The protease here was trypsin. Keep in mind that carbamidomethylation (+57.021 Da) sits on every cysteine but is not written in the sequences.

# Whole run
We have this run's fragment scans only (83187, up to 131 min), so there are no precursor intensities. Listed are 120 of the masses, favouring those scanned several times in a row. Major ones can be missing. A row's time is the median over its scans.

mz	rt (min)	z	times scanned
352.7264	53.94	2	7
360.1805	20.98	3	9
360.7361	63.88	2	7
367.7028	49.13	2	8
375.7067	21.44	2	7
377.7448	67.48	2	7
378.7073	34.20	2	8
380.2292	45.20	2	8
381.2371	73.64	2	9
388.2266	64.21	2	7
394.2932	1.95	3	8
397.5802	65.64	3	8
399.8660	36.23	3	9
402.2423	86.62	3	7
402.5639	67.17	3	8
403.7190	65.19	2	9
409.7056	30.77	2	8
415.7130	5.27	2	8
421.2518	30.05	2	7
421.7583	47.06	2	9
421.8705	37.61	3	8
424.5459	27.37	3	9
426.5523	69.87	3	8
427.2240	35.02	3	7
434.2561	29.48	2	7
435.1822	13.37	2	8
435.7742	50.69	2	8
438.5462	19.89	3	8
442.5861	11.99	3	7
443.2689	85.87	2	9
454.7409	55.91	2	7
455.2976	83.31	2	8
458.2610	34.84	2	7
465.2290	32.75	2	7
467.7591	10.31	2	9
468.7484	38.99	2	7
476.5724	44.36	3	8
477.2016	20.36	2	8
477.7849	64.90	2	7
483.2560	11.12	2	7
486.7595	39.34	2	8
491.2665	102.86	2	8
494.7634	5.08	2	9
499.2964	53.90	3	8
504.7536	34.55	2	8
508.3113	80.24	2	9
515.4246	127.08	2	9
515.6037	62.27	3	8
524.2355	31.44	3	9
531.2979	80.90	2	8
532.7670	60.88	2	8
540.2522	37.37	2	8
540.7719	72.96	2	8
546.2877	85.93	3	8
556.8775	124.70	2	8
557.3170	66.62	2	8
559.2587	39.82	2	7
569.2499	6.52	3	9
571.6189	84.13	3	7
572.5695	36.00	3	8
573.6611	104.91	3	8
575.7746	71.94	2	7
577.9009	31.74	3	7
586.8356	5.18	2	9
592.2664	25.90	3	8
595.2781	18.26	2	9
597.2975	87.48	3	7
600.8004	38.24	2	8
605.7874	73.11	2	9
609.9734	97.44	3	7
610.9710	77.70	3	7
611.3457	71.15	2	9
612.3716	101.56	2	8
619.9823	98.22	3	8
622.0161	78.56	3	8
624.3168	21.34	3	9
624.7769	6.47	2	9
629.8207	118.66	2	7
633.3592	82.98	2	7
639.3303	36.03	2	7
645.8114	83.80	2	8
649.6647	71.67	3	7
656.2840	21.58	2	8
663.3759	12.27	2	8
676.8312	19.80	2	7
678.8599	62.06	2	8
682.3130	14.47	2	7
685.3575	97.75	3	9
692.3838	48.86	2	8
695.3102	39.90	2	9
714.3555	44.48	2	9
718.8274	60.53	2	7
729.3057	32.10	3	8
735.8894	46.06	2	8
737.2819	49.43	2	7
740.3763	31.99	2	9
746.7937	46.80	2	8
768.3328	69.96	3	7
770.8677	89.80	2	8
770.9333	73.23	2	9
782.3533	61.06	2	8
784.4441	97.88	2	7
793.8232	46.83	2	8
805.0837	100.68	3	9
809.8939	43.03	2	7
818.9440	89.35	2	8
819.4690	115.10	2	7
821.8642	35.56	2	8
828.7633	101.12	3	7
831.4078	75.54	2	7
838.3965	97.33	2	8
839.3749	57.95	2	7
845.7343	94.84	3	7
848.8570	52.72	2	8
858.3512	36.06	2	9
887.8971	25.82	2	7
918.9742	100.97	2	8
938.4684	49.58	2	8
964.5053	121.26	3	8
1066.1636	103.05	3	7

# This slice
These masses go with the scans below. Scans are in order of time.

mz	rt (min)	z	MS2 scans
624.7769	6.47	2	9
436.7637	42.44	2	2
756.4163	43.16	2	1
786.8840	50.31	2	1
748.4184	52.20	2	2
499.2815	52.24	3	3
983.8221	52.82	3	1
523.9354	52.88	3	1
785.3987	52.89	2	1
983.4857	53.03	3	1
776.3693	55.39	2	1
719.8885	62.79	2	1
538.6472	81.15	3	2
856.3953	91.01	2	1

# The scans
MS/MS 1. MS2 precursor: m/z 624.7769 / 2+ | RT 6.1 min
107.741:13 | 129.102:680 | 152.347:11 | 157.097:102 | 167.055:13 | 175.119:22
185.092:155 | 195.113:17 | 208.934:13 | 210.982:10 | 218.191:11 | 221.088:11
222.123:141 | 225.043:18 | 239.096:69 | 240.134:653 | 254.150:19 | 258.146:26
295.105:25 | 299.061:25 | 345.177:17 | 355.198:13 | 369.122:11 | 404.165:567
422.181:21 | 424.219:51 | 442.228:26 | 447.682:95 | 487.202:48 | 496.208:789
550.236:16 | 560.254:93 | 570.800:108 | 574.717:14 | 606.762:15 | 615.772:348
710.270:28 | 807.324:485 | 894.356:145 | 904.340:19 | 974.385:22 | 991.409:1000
Rank 1: EKPSPCQCSR, 99%
Annotation:
y_1: 175.119
y_3: 422.181
y_4: 550.236
y_5: 710.270
y_6: 807.324
y_6++: 404.165
y_7: 894.356
y_7++: 447.682
y_8: 991.409
y_8++: 496.208
y_9++: 560.254
b_2: 258.146
b_3: 355.198
b_4: 442.228
y_8-NH3: 974.385
y_8-H2O++: 487.202
b_2-H2O: 240.134
b_4-H2O: 424.219
p-H2O++: 615.772
PS-CO internal: 157.097
PS internal: 185.092

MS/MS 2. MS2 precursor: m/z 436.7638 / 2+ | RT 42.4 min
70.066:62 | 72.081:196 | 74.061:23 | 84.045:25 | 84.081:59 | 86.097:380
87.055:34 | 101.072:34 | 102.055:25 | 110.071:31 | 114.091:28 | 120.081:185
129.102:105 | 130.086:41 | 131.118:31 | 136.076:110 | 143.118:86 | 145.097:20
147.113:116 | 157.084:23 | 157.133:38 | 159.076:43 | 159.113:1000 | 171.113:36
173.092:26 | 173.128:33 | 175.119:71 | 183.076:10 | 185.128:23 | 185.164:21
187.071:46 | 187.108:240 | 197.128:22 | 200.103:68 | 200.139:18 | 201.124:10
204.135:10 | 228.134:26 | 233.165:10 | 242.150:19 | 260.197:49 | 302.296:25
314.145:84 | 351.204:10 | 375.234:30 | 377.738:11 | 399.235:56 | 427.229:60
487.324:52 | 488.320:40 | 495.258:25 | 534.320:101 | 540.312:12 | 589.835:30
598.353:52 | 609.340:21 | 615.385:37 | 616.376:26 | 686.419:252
Rank 1: unidentified

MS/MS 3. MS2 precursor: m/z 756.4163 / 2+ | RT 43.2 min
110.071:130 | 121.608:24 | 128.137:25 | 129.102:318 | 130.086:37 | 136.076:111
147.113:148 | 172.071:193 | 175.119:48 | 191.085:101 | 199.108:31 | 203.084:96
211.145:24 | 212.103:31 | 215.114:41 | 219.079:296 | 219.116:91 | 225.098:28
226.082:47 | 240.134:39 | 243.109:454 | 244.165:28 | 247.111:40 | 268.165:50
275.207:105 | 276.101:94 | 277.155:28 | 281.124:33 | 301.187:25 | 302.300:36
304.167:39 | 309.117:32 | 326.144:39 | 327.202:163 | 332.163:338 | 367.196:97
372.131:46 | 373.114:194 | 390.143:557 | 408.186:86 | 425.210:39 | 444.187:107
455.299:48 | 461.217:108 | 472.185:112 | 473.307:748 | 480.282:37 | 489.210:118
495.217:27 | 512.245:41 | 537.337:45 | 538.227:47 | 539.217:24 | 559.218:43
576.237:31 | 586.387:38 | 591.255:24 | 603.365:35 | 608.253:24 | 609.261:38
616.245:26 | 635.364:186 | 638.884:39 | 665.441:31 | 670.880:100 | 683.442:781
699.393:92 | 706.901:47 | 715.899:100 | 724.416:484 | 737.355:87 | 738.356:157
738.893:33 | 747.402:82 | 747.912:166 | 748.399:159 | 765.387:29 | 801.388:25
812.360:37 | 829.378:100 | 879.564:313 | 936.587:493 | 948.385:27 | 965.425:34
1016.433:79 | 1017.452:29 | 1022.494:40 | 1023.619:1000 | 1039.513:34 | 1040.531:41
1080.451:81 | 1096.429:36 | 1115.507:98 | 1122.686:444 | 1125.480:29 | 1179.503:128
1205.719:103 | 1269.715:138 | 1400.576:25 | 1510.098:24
Rank 1: NGAM(ox)VSGPVPLPTKK, 99%
Annotation:
y_1: 147.113
y_2: 275.207
y_4: 473.307
y_5: 586.387
y_6: 683.442
y_8: 879.564
y_9: 936.587
y_10: 1023.619
y_11: 1122.686
y_12: 1269.715
y_12++: 635.364
y_13++: 670.880
y_14++: 699.393
b_2: 172.071
b_3: 243.109
b_4: 390.143
b_5: 489.210
b_6: 576.237
b_9: 829.378
b_11: 1039.513
y_1-H2O: 129.102
y_1-NH3: 130.086
y_4-H2O: 455.299
y_6-H2O: 665.441
y_12-CH4SO: 1205.719
y_12-CH4SO++: 603.365
y_13-CH4SO++: 638.884
b_3-H2O: 225.098
b_3-NH3: 226.082
b_4-CH4SO: 326.144
b_4-H2O: 372.131
b_4-NH3: 373.114
b_5-CH4SO: 425.210
b_5-NH3: 472.185
b_6-CH4SO: 512.245
b_6-NH3: 559.218
b_7-NH3: 616.245
b_9-CH4SO: 765.387
b_9-NH3: 812.360
b_11-NH3: 1022.494
a_3: 215.114
a_5: 461.217
a_9: 801.388
p-CH4SO++: 724.416
p-H2O++: 747.402
AM(ox)-CO internal: 191.085
PT internal: 199.108
PL internal: 211.145
AM(ox) internal: 219.079
M(ox)V-CO internal: 219.116
M(ox)V internal: 247.111
GAM(ox) internal: 276.101
PTK internal: 327.202
PLPTK internal: 537.337

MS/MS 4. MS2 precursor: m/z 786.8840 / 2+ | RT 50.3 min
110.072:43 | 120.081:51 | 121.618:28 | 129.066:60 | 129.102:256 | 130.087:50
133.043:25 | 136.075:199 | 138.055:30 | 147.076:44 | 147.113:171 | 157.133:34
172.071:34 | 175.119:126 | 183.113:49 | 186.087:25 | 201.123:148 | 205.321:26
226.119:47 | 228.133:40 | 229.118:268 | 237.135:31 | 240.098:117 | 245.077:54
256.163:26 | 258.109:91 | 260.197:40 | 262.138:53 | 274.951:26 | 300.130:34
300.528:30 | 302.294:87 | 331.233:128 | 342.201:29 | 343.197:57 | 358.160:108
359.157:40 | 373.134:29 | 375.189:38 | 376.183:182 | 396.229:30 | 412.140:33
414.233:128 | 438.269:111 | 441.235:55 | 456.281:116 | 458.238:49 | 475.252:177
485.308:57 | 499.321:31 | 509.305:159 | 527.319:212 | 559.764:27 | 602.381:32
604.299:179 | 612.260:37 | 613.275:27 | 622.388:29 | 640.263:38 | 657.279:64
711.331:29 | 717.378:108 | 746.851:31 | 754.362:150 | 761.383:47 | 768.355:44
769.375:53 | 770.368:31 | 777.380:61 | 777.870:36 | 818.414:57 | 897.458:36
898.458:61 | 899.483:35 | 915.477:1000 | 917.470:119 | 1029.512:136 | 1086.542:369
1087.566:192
Rank 1: LDEQGNPTLEVNDK as its M+1 isotope, 99%
Annotation:
y_1: 147.113
y_2: 262.138
y_3: 376.183
y_4: 475.252
y_5: 604.299
y_6: 717.378
y_7: 818.414
y_8: 915.477
y_8++: 458.238
y_9: 1029.512
y_10: 1086.542
b_2: 229.118
b_3: 358.160
b_6: 657.279
y_1-H2O: 129.102
y_1-NH3: 130.087
y_3-NH3: 359.157
y_8-H2O: 897.458
y_8-NH3: 898.458
b_6-NH3: 640.263
a_2: 201.123
p-H2O++: 777.380
p-NH3++: 777.870
GN internal: 172.071
QG internal: 186.087
EQ-H2O internal: 240.098
DE internal: 245.077
EQ internal: 258.109
QGN internal: 300.130
LEV internal: 342.201
DEQ internal: 373.134
PTLE internal: 441.235

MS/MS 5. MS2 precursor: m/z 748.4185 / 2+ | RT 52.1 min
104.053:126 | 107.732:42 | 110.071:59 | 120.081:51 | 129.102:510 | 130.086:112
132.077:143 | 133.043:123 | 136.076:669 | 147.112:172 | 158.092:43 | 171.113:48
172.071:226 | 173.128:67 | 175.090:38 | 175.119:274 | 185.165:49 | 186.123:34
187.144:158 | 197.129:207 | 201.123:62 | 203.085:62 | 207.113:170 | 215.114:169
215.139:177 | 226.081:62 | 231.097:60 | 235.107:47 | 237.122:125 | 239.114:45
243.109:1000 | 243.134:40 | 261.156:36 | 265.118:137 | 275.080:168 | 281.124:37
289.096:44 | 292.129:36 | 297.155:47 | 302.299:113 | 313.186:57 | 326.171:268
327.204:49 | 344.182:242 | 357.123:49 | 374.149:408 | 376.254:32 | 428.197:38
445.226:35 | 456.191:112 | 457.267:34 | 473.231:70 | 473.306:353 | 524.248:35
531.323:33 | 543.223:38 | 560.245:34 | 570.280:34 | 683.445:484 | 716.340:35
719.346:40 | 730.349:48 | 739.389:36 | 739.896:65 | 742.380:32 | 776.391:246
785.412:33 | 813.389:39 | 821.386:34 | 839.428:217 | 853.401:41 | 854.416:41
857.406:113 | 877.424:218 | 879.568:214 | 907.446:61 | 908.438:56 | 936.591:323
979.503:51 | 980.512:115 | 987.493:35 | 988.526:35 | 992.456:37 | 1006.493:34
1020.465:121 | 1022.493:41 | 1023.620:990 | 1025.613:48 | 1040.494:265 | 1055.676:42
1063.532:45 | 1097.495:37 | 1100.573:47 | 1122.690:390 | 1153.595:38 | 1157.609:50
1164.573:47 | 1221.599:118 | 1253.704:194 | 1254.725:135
Against scan 3, the neutral mass is about 16.00 Da lighter. The peaks in common include that scan's b_3, y_1, y_4, y_6, y_8, y_9, y_10 and y_11. Shifted by that mass: scan 3's b_4 to 374.149, b_6 to 560.245, b_9 to 813.389.
Rank 1: NGAMVSGPVPLPTKK, 99%
Annotation:
y_1: 147.112
y_3: 376.254
y_4: 473.306
y_6: 683.445
y_8: 879.568
y_9: 936.591
y_10: 1023.620
y_11: 1122.690
b_2: 172.071
b_3: 243.109
b_4: 374.149
b_6: 560.245
b_9: 813.389
y_1-H2O: 129.102
y_1-NH3: 130.086
b_3-NH3: 226.081
b_4-NH3: 357.123
b_5-NH3: 456.191
b_6-NH3: 543.223
b_11-NH3: 1006.493
a_3: 215.114
p-NH3++: 739.896
AM-CO internal: 175.090
PV internal: 197.129
AM internal: 203.085
PTK internal: 327.204
imm(M): 104.053

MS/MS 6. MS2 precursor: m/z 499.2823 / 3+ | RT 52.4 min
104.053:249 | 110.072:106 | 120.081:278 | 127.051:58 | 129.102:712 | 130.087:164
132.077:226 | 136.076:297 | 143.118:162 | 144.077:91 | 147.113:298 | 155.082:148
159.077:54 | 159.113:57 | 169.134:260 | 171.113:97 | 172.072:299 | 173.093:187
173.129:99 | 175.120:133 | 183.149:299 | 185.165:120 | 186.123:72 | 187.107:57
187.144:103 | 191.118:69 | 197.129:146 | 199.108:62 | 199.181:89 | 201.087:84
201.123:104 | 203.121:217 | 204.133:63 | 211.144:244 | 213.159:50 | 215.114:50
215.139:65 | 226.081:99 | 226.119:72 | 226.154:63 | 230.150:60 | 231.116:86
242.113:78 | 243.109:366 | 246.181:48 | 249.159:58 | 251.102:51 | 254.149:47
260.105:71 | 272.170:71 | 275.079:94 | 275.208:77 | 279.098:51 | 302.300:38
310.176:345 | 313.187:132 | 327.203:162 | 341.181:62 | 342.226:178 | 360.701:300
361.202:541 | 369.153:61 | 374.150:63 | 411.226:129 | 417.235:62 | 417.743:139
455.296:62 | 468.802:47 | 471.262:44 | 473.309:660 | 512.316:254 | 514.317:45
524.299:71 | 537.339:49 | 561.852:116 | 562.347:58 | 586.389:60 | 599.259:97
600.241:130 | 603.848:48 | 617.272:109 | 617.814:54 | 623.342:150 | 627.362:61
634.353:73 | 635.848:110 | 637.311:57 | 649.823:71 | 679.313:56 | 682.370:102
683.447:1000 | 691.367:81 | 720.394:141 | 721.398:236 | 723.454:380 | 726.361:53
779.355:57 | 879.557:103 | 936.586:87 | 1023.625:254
The same neutral mass as scan 5, in a different charge state and at about the same time. The peaks in common include scan 5's b_3, b_4, y_1, y_4, y_6, y_8, y_9 and y_10.
Rank 1: NGAMVSGPVPLPTKK, 99%
Annotation:
y_1: 147.113
y_2: 275.208
y_4: 473.309
y_5: 586.389
y_6: 683.447
y_6++: 342.226
y_8: 879.557
y_9: 936.586
y_9++: 468.802
y_10: 1023.625
y_10++: 512.316
y_11++: 561.852
y_12++: 627.362
b_2: 172.072
b_3: 243.109
b_4: 374.150
b_7: 617.272
y_1-H2O: 129.102
y_1-NH3: 130.087
y_4-H2O: 455.296
b_3-NH3: 226.081
b_7-H2O: 599.259
b_7-NH3: 600.241
a_2: 144.077
a_3: 215.114
SGP internal: 242.113
GPV internal: 254.149
GAM internal: 260.105
PTK internal: 327.203
VSGP internal: 341.181
PLPTK internal: 537.339
imm(M): 104.053

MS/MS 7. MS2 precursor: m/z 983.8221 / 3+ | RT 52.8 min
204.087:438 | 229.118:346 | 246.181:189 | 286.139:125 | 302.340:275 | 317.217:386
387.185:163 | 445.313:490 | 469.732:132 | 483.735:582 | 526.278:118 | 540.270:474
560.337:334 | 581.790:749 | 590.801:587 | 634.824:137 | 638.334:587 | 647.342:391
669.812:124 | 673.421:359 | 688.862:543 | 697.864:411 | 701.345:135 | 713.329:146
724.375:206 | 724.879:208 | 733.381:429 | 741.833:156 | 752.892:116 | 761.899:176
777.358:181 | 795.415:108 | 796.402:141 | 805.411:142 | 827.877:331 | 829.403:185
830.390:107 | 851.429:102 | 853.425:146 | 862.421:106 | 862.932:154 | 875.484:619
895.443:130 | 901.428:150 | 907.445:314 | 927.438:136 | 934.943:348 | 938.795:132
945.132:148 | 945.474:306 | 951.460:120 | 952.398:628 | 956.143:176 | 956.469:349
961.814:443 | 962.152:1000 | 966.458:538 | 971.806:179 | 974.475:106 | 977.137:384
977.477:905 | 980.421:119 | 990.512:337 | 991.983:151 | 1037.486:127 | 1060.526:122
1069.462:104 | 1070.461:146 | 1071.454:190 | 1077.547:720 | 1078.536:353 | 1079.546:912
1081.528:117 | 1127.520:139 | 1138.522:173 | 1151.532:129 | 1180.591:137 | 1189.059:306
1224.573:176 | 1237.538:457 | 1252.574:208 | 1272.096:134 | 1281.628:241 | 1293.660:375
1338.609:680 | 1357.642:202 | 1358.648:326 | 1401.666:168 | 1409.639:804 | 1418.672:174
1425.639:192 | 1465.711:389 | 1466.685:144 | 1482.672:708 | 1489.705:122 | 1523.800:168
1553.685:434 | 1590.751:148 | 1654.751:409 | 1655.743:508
Rank 1: DLGTGKEQHITITAGSNM(ox)SDSDIDKAVK as its M+2 isotope, 99%
Annotation:
y_2: 246.181
y_3: 317.217
y_4: 445.313
y_5: 560.337
y_6: 673.421
y_8: 875.484
y_9: 990.512
y_10: 1077.547
y_11: 1224.573
y_12: 1338.609
y_12++: 669.812
y_13: 1425.639
y_13++: 713.329
y_14: 1482.672
y_14++: 741.833
y_15++: 777.358
y_16: 1654.751
y_16++: 827.877
y_18++: 934.943
b_2: 229.118
b_3: 286.139
b_4: 387.185
b_7: 701.345
b_8: 829.403
b_9: 966.458
b_9++: 483.735
b_10: 1079.546
b_10++: 540.270
b_11: 1180.591
b_11++: 590.801
b_12: 1293.660
b_12++: 647.342
b_13++: 697.864
b_14++: 733.381
b_15++: 761.899
b_16++: 805.411
b_17++: 862.421
y_10-NH3: 1060.526
y_14-CH4SO: 1418.672
y_15-CH4SO: 1489.705
y_16-CH4SO: 1590.751
b_11-H2O++: 581.790
b_12-H2O++: 638.334
b_13-H2O++: 688.862
b_14-H2O++: 724.375
b_14-NH3++: 724.879
b_15-H2O++: 752.892
b_16-H2O++: 796.402
b_17-H2O++: 853.425
b_18-NH3++: 927.438
p-CH4SO+++: 961.814
p-H2O+++: 977.137
p-NH3+++: 977.477
p-CH4SO+++ isotope: 962.152
y_16 isotope: 1655.743

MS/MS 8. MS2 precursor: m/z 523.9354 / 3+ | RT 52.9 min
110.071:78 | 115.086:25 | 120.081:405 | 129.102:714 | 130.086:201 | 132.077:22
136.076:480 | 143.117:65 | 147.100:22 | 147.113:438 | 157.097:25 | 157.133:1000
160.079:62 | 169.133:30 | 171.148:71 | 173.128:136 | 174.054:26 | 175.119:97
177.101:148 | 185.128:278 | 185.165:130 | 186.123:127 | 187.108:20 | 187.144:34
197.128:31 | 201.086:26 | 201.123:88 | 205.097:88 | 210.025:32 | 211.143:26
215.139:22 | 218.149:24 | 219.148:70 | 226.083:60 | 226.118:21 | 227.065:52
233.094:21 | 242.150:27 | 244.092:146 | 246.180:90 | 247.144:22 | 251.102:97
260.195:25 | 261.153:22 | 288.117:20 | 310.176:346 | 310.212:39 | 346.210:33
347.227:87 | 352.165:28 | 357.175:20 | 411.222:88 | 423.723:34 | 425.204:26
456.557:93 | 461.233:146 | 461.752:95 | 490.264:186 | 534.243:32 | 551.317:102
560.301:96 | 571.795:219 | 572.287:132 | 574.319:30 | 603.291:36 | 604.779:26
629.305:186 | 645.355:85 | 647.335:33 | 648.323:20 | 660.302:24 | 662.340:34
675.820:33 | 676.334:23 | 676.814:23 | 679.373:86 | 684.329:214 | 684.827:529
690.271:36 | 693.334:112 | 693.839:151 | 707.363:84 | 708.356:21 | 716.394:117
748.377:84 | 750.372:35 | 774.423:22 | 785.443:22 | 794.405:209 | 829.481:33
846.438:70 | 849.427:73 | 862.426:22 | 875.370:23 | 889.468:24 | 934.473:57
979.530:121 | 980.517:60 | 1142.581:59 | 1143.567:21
Rank 1: ALQDYGKDQGFTVK, 99%
Annotation:
y_1: 147.113
y_2: 246.180
y_3: 347.227
y_5: 551.317
y_6: 679.373
y_7: 794.405
y_8++: 461.752
y_9: 979.530
y_9++: 490.264
y_10: 1142.581
y_10++: 571.795
y_11++: 629.305
y_12++: 693.334
b_2: 185.128
y_1-H2O: 129.102
y_1-NH3: 130.086
y_6-NH3: 662.340
y_12-H2O++: 684.329
y_12-NH3++: 684.827
a_2: 157.133
TV-CO internal: 173.128
GF-CO internal: 177.101
GK internal: 186.123
TV internal: 201.123
GF internal: 205.097
LQ internal: 242.150
QD internal: 244.092
LQD internal: 357.175
imm(F): 120.081
imm(Y): 136.076
y_12++ isotope: 693.839

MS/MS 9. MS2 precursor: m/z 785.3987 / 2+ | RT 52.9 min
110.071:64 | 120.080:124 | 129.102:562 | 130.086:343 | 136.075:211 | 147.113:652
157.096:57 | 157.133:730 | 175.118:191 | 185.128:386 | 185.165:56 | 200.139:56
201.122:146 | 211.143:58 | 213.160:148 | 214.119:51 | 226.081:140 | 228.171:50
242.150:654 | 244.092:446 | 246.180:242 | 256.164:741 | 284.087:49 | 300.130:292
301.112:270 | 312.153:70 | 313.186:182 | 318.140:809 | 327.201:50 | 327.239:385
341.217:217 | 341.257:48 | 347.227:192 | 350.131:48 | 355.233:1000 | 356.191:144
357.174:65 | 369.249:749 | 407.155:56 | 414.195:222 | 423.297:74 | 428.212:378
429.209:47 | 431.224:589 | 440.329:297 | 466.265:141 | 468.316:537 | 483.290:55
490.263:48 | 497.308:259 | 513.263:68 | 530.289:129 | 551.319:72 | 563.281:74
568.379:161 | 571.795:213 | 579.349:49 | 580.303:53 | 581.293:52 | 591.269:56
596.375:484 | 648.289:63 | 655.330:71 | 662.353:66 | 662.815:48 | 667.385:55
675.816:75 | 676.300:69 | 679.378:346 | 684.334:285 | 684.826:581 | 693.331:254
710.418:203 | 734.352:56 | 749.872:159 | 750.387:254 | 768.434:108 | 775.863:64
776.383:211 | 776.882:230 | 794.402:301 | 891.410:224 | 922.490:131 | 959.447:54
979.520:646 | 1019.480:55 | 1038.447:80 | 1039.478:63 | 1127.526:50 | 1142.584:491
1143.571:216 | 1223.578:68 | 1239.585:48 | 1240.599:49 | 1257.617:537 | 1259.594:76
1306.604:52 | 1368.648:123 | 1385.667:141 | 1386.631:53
Same neutral mass as scan 8, in a different charge state and at about the same time. The peaks in common include scan 8's y_5, y_6, y_7, y_9, y_9++, y_10, y_10++ and y_12++.
Rank 1: ALQDYGKDQGFTVK, 99%
Annotation:
y_1: 147.113
y_2: 246.180
y_3: 347.227
y_5: 551.319
y_6: 679.378
y_7: 794.402
y_8: 922.490
y_9: 979.520
y_9++: 490.263
y_10: 1142.584
y_10++: 571.795
y_11: 1257.617
y_12: 1385.667
y_12++: 693.331
y_13++: 749.872
b_2: 185.128
b_3: 313.186
b_4: 428.212
b_5: 591.269
b_6: 648.289
b_7: 776.383
b_8: 891.410
b_9: 1019.480
b_11: 1223.578
b_12++: 662.815
y_1-H2O: 129.102
y_1-NH3: 130.086
y_2-H2O: 228.171
y_6-NH3: 662.353
y_10-NH3++: 563.281
y_11-H2O: 1239.585
y_11-NH3: 1240.599
y_12-NH3: 1368.648
y_12-H2O++: 684.334
y_12-NH3++: 684.826
b_12-H2O: 1306.604
a_2: 157.133
p-NH3++: 776.882
TV internal: 201.122
LQ internal: 242.150
QD internal: 244.092
DQG internal: 301.112
LQD internal: 357.174
QDY internal: 407.155
GKDQ internal: 429.209
imm(F): 120.080
imm(Y): 136.075

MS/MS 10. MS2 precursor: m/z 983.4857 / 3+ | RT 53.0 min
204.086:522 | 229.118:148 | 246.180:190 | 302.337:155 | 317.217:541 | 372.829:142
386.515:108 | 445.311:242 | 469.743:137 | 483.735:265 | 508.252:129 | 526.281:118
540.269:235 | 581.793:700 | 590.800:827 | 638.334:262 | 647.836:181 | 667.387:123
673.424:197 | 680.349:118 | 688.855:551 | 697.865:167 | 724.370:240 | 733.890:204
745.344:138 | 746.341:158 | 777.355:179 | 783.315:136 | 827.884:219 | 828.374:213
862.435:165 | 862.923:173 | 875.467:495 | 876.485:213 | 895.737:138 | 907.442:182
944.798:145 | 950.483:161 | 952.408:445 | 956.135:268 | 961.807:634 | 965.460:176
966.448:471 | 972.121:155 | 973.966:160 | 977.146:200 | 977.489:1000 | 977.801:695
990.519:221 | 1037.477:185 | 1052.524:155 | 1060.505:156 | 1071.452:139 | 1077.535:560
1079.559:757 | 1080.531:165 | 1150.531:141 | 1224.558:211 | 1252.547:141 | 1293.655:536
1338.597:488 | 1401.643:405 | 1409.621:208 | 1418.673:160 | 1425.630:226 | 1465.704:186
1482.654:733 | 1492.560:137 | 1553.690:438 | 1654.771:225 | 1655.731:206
Rank 1: DLGTGKEQHITITAGSNM(ox)SDSDIDKAVK as its M+1 isotope, 98%
Annotation:
y_2: 246.180
y_3: 317.217
y_4: 445.311
y_6: 673.424
y_8: 875.467
y_9: 990.519
y_10: 1077.535
y_11: 1224.558
y_12: 1338.597
y_13: 1425.630
y_14: 1482.654
y_15: 1553.690
y_15++: 777.355
y_16: 1654.771
y_16++: 827.884
y_27+++: 944.798
b_2: 229.118
b_9: 966.448
b_9++: 483.735
b_10: 1079.559
b_10++: 540.269
b_11++: 590.800
b_12: 1293.655
b_13++: 697.865
b_17++: 862.435
y_10-NH3: 1060.505
y_14-CH4SO: 1418.673
b_11-H2O++: 581.793
b_12-H2O++: 638.334
b_13-H2O++: 688.855
b_14-H2O++: 724.370
p-CH4SO+++: 961.807
p-H2O+++: 977.146
p-NH3+++: 977.489
EQHI internal: 508.252

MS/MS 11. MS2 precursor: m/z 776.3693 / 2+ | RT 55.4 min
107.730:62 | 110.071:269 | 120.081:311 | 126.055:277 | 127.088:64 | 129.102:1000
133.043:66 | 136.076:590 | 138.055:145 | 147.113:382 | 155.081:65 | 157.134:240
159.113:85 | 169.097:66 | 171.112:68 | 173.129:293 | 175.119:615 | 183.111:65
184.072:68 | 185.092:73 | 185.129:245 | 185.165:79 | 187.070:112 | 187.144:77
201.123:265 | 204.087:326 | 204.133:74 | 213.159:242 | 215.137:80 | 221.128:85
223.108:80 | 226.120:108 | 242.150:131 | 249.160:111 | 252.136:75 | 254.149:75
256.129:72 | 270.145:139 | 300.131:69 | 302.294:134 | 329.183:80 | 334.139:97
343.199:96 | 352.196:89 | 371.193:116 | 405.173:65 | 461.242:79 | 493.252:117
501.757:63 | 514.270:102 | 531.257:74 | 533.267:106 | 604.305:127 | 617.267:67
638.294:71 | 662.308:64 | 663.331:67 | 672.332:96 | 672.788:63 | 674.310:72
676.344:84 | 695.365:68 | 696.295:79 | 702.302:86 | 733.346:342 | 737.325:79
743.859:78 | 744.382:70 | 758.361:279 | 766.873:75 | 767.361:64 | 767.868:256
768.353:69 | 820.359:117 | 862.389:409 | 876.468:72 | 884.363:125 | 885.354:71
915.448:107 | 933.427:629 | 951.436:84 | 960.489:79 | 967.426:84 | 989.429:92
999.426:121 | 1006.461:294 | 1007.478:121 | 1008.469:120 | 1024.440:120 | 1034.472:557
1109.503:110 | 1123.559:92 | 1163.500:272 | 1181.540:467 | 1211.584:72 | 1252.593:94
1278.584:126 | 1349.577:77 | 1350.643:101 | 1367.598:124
Rank 1: LAGEFTAEEATQER, 50% / IAGEFTAEEATQER, 50%
Mass alone cannot separate the I and L versions.
Annotation (top candidate):
y_1: 175.119
y_4: 533.267
y_5: 604.305
y_6: 733.346
y_7: 862.389
y_8: 933.427
y_9: 1034.472
y_10: 1181.540
y_12: 1367.598
b_2: 185.129
b_3: 242.150
b_4: 371.193
b_7-H2O: 672.332
a_2: 157.134
a_4: 343.199
p-H2O++: 767.361
GEF internal: 334.139
AGEF internal: 405.173
imm(F): 120.081

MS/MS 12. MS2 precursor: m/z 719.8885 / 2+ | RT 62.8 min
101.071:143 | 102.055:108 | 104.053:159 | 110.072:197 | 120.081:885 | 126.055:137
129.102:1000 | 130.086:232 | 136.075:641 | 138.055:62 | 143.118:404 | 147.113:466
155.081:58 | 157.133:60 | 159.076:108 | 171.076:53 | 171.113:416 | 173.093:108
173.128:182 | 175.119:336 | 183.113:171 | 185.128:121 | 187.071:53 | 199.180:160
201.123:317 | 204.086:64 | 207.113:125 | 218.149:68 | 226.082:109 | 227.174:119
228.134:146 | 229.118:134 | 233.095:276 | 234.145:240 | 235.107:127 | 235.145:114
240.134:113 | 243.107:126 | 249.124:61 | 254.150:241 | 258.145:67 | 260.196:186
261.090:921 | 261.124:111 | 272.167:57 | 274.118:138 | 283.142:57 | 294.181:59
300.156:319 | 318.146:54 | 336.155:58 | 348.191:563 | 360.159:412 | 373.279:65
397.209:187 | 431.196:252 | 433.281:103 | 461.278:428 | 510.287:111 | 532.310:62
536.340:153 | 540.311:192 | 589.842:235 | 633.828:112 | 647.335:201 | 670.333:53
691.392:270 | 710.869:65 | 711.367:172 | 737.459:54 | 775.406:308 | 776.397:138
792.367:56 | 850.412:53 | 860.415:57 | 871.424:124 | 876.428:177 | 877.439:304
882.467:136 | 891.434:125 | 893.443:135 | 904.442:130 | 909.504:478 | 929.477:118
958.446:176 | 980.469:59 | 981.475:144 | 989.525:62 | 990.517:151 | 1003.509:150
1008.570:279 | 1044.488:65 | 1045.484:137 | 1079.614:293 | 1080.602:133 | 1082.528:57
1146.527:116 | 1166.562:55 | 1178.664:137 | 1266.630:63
Rank 1: MEVAVGDKVIYSK, 90%
Annotation:
y_1: 147.113
y_2: 234.145
y_3: 397.209
y_4: 510.287
y_6: 737.459
y_8: 909.504
y_9: 1008.570
y_10: 1079.614
y_10++: 540.311
y_11++: 589.842
b_2: 261.090
b_3: 360.159
b_4: 431.196
b_9: 929.477
y_1-H2O: 129.102
y_1-NH3: 130.086
a_2: 233.095
p-NH3++: 711.367
AVG internal: 228.134
EVA internal: 300.156
imm(E): 102.055
imm(M): 104.053
imm(Y): 136.075

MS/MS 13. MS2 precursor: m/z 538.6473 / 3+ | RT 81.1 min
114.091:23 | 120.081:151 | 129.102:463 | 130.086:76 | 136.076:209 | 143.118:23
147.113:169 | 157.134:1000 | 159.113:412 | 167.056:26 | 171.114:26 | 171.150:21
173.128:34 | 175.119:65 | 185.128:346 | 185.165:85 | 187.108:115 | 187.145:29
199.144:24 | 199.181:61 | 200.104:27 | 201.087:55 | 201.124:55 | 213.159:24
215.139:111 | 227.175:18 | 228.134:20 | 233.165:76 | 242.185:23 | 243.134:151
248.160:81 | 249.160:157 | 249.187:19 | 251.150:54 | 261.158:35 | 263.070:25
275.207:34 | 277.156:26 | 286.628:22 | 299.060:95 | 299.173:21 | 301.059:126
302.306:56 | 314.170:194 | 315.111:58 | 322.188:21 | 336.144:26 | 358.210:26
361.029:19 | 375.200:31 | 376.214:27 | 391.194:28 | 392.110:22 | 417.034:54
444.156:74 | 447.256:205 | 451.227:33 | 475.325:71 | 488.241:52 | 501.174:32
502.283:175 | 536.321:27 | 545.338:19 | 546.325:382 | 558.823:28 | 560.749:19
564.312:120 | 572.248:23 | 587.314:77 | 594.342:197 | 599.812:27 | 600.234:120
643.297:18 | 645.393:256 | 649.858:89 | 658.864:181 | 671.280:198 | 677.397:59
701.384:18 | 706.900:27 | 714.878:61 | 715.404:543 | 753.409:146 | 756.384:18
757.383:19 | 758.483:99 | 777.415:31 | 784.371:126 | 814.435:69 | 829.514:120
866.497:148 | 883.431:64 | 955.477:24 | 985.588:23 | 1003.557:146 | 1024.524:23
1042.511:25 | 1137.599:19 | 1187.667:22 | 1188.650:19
Rank 1: AIIEAIHIYDSLKK, 99%
Annotation:
y_1: 147.113
y_2: 275.207
y_4: 475.325
y_6: 753.409
y_7: 866.497
y_8: 1003.557
y_8++: 502.283
y_9++: 558.823
y_10: 1187.667
y_10++: 594.342
y_11++: 658.864
y_12++: 715.404
b_2: 185.128
y_1-H2O: 129.102
y_1-NH3: 130.086
y_11-H2O++: 649.858
a_2: 157.134
IEA internal: 314.170
AIH internal: 322.188
EAIH internal: 451.227
imm(Y): 136.076
Probable second peptide in the scan: SVPGCEGVALVVAQTK (3+, m/z 538.96): b_2 187.108, y_2 248.160, y_4 447.256, y_5 546.325, y_6 645.393, y_8 829.514

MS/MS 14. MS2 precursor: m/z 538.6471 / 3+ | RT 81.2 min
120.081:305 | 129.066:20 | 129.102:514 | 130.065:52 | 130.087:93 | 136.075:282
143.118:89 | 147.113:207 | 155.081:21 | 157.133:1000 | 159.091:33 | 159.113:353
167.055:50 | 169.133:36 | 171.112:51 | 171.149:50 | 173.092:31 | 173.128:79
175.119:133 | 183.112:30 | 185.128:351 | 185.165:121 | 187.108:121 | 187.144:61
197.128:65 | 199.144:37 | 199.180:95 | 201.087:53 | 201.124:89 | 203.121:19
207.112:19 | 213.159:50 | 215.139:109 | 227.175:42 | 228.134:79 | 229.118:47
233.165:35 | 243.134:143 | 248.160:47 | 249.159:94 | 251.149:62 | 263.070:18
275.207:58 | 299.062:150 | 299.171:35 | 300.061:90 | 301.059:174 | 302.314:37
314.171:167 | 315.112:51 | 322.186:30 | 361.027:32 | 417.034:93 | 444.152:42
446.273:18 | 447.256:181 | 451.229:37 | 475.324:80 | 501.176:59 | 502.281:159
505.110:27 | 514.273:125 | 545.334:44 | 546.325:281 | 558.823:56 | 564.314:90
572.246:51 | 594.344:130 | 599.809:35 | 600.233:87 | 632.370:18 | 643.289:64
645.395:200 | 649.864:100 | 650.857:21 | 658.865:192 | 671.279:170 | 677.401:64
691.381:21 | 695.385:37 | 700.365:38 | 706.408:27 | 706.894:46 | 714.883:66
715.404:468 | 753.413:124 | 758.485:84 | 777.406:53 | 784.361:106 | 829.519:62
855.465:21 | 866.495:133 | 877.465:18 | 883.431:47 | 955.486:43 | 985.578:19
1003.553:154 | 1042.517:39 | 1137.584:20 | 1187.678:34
The same precursor as scan 13 and at about the same time. The peaks in common include that scan's y_7, y_8, y_8++, y_9++, y_10, y_10++, y_11++ and y_12++.
Rank 1: AIIEAIHIYDSLKK, 99%
Annotation:
y_1: 147.113
y_2: 275.207
y_4: 475.324
y_6: 753.413
y_7: 866.495
y_8: 1003.553
y_8++: 502.281
y_9++: 558.823
y_10: 1187.678
y_10++: 594.344
y_11++: 658.865
y_12++: 715.404
b_2: 185.128
y_1-H2O: 129.102
y_1-NH3: 130.087
y_11-H2O++: 649.864
y_12-NH3++: 706.894
a_2: 157.133
IEA internal: 314.171
AIH internal: 322.186
EAIH internal: 451.229
imm(Y): 136.075

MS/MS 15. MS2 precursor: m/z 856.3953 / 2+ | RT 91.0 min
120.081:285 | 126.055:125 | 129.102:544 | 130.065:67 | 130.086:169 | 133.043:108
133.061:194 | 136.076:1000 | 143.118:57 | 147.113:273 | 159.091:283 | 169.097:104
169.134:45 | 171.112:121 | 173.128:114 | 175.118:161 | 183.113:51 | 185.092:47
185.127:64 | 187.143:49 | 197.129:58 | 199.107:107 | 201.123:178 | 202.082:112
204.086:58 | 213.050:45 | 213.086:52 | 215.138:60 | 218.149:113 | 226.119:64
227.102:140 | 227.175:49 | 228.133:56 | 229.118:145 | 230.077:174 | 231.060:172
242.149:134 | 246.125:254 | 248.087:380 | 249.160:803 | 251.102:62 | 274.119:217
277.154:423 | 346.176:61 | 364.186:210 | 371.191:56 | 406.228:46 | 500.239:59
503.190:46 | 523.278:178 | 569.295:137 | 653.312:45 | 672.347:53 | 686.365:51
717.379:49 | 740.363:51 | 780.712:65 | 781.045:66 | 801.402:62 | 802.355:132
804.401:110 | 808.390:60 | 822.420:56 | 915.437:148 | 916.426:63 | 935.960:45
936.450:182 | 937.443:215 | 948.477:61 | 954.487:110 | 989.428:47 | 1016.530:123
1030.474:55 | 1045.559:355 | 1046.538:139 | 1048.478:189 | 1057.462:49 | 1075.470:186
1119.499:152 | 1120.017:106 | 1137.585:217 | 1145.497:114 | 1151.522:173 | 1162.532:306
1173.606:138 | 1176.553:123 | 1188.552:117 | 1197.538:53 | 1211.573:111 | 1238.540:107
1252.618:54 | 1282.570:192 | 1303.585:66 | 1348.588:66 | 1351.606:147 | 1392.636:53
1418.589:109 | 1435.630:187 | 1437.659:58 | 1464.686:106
Rank 1: LYSWNDESDKLIN(deam)N, 95%
Annotation:
y_1: 133.061
y_2: 248.087
y_6: 717.379
y_7: 804.401
y_9: 1048.478
y_10: 1162.532
y_11: 1348.588
y_12: 1435.630
b_2: 277.154
b_3: 364.186
b_10: 1238.540
b_11: 1351.606
b_12: 1464.686
y_2-H2O: 230.077
y_2-NH3: 231.060
y_8-H2O: 915.437
y_8-NH3: 916.426
y_9-H2O: 1030.474
y_10-NH3: 1145.497
y_12-NH3: 1418.589
b_3-H2O: 346.176
a_2: 249.160
SWND internal: 503.190
imm(Y): 136.076
imm(W): 159.091

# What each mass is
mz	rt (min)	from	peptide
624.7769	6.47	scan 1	EKPSPCQCSR
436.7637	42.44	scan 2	unknown
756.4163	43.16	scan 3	NGAM(ox)VSGPVPLPTKK
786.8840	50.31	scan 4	LDEQGNPTLEVNDK as its M+1 isotope
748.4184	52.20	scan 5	NGAMVSGPVPLPTKK
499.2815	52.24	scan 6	NGAMVSGPVPLPTKK
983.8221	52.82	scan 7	DLGTGKEQHITITAGSNM(ox)SDSDIDKAVK as its M+2 isotope
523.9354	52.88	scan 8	ALQDYGKDQGFTVK
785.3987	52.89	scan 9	ALQDYGKDQGFTVK
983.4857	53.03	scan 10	DLGTGKEQHITITAGSNM(ox)SDSDIDKAVK as its M+1 isotope
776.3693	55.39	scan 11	LAGEFTAEEATQER (I or L uncertain)
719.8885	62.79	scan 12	MEVAVGDKVIYSK
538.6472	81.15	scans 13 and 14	AIIEAIHIYDSLKK
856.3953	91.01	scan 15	LYSWNDESDKLIN(deam)N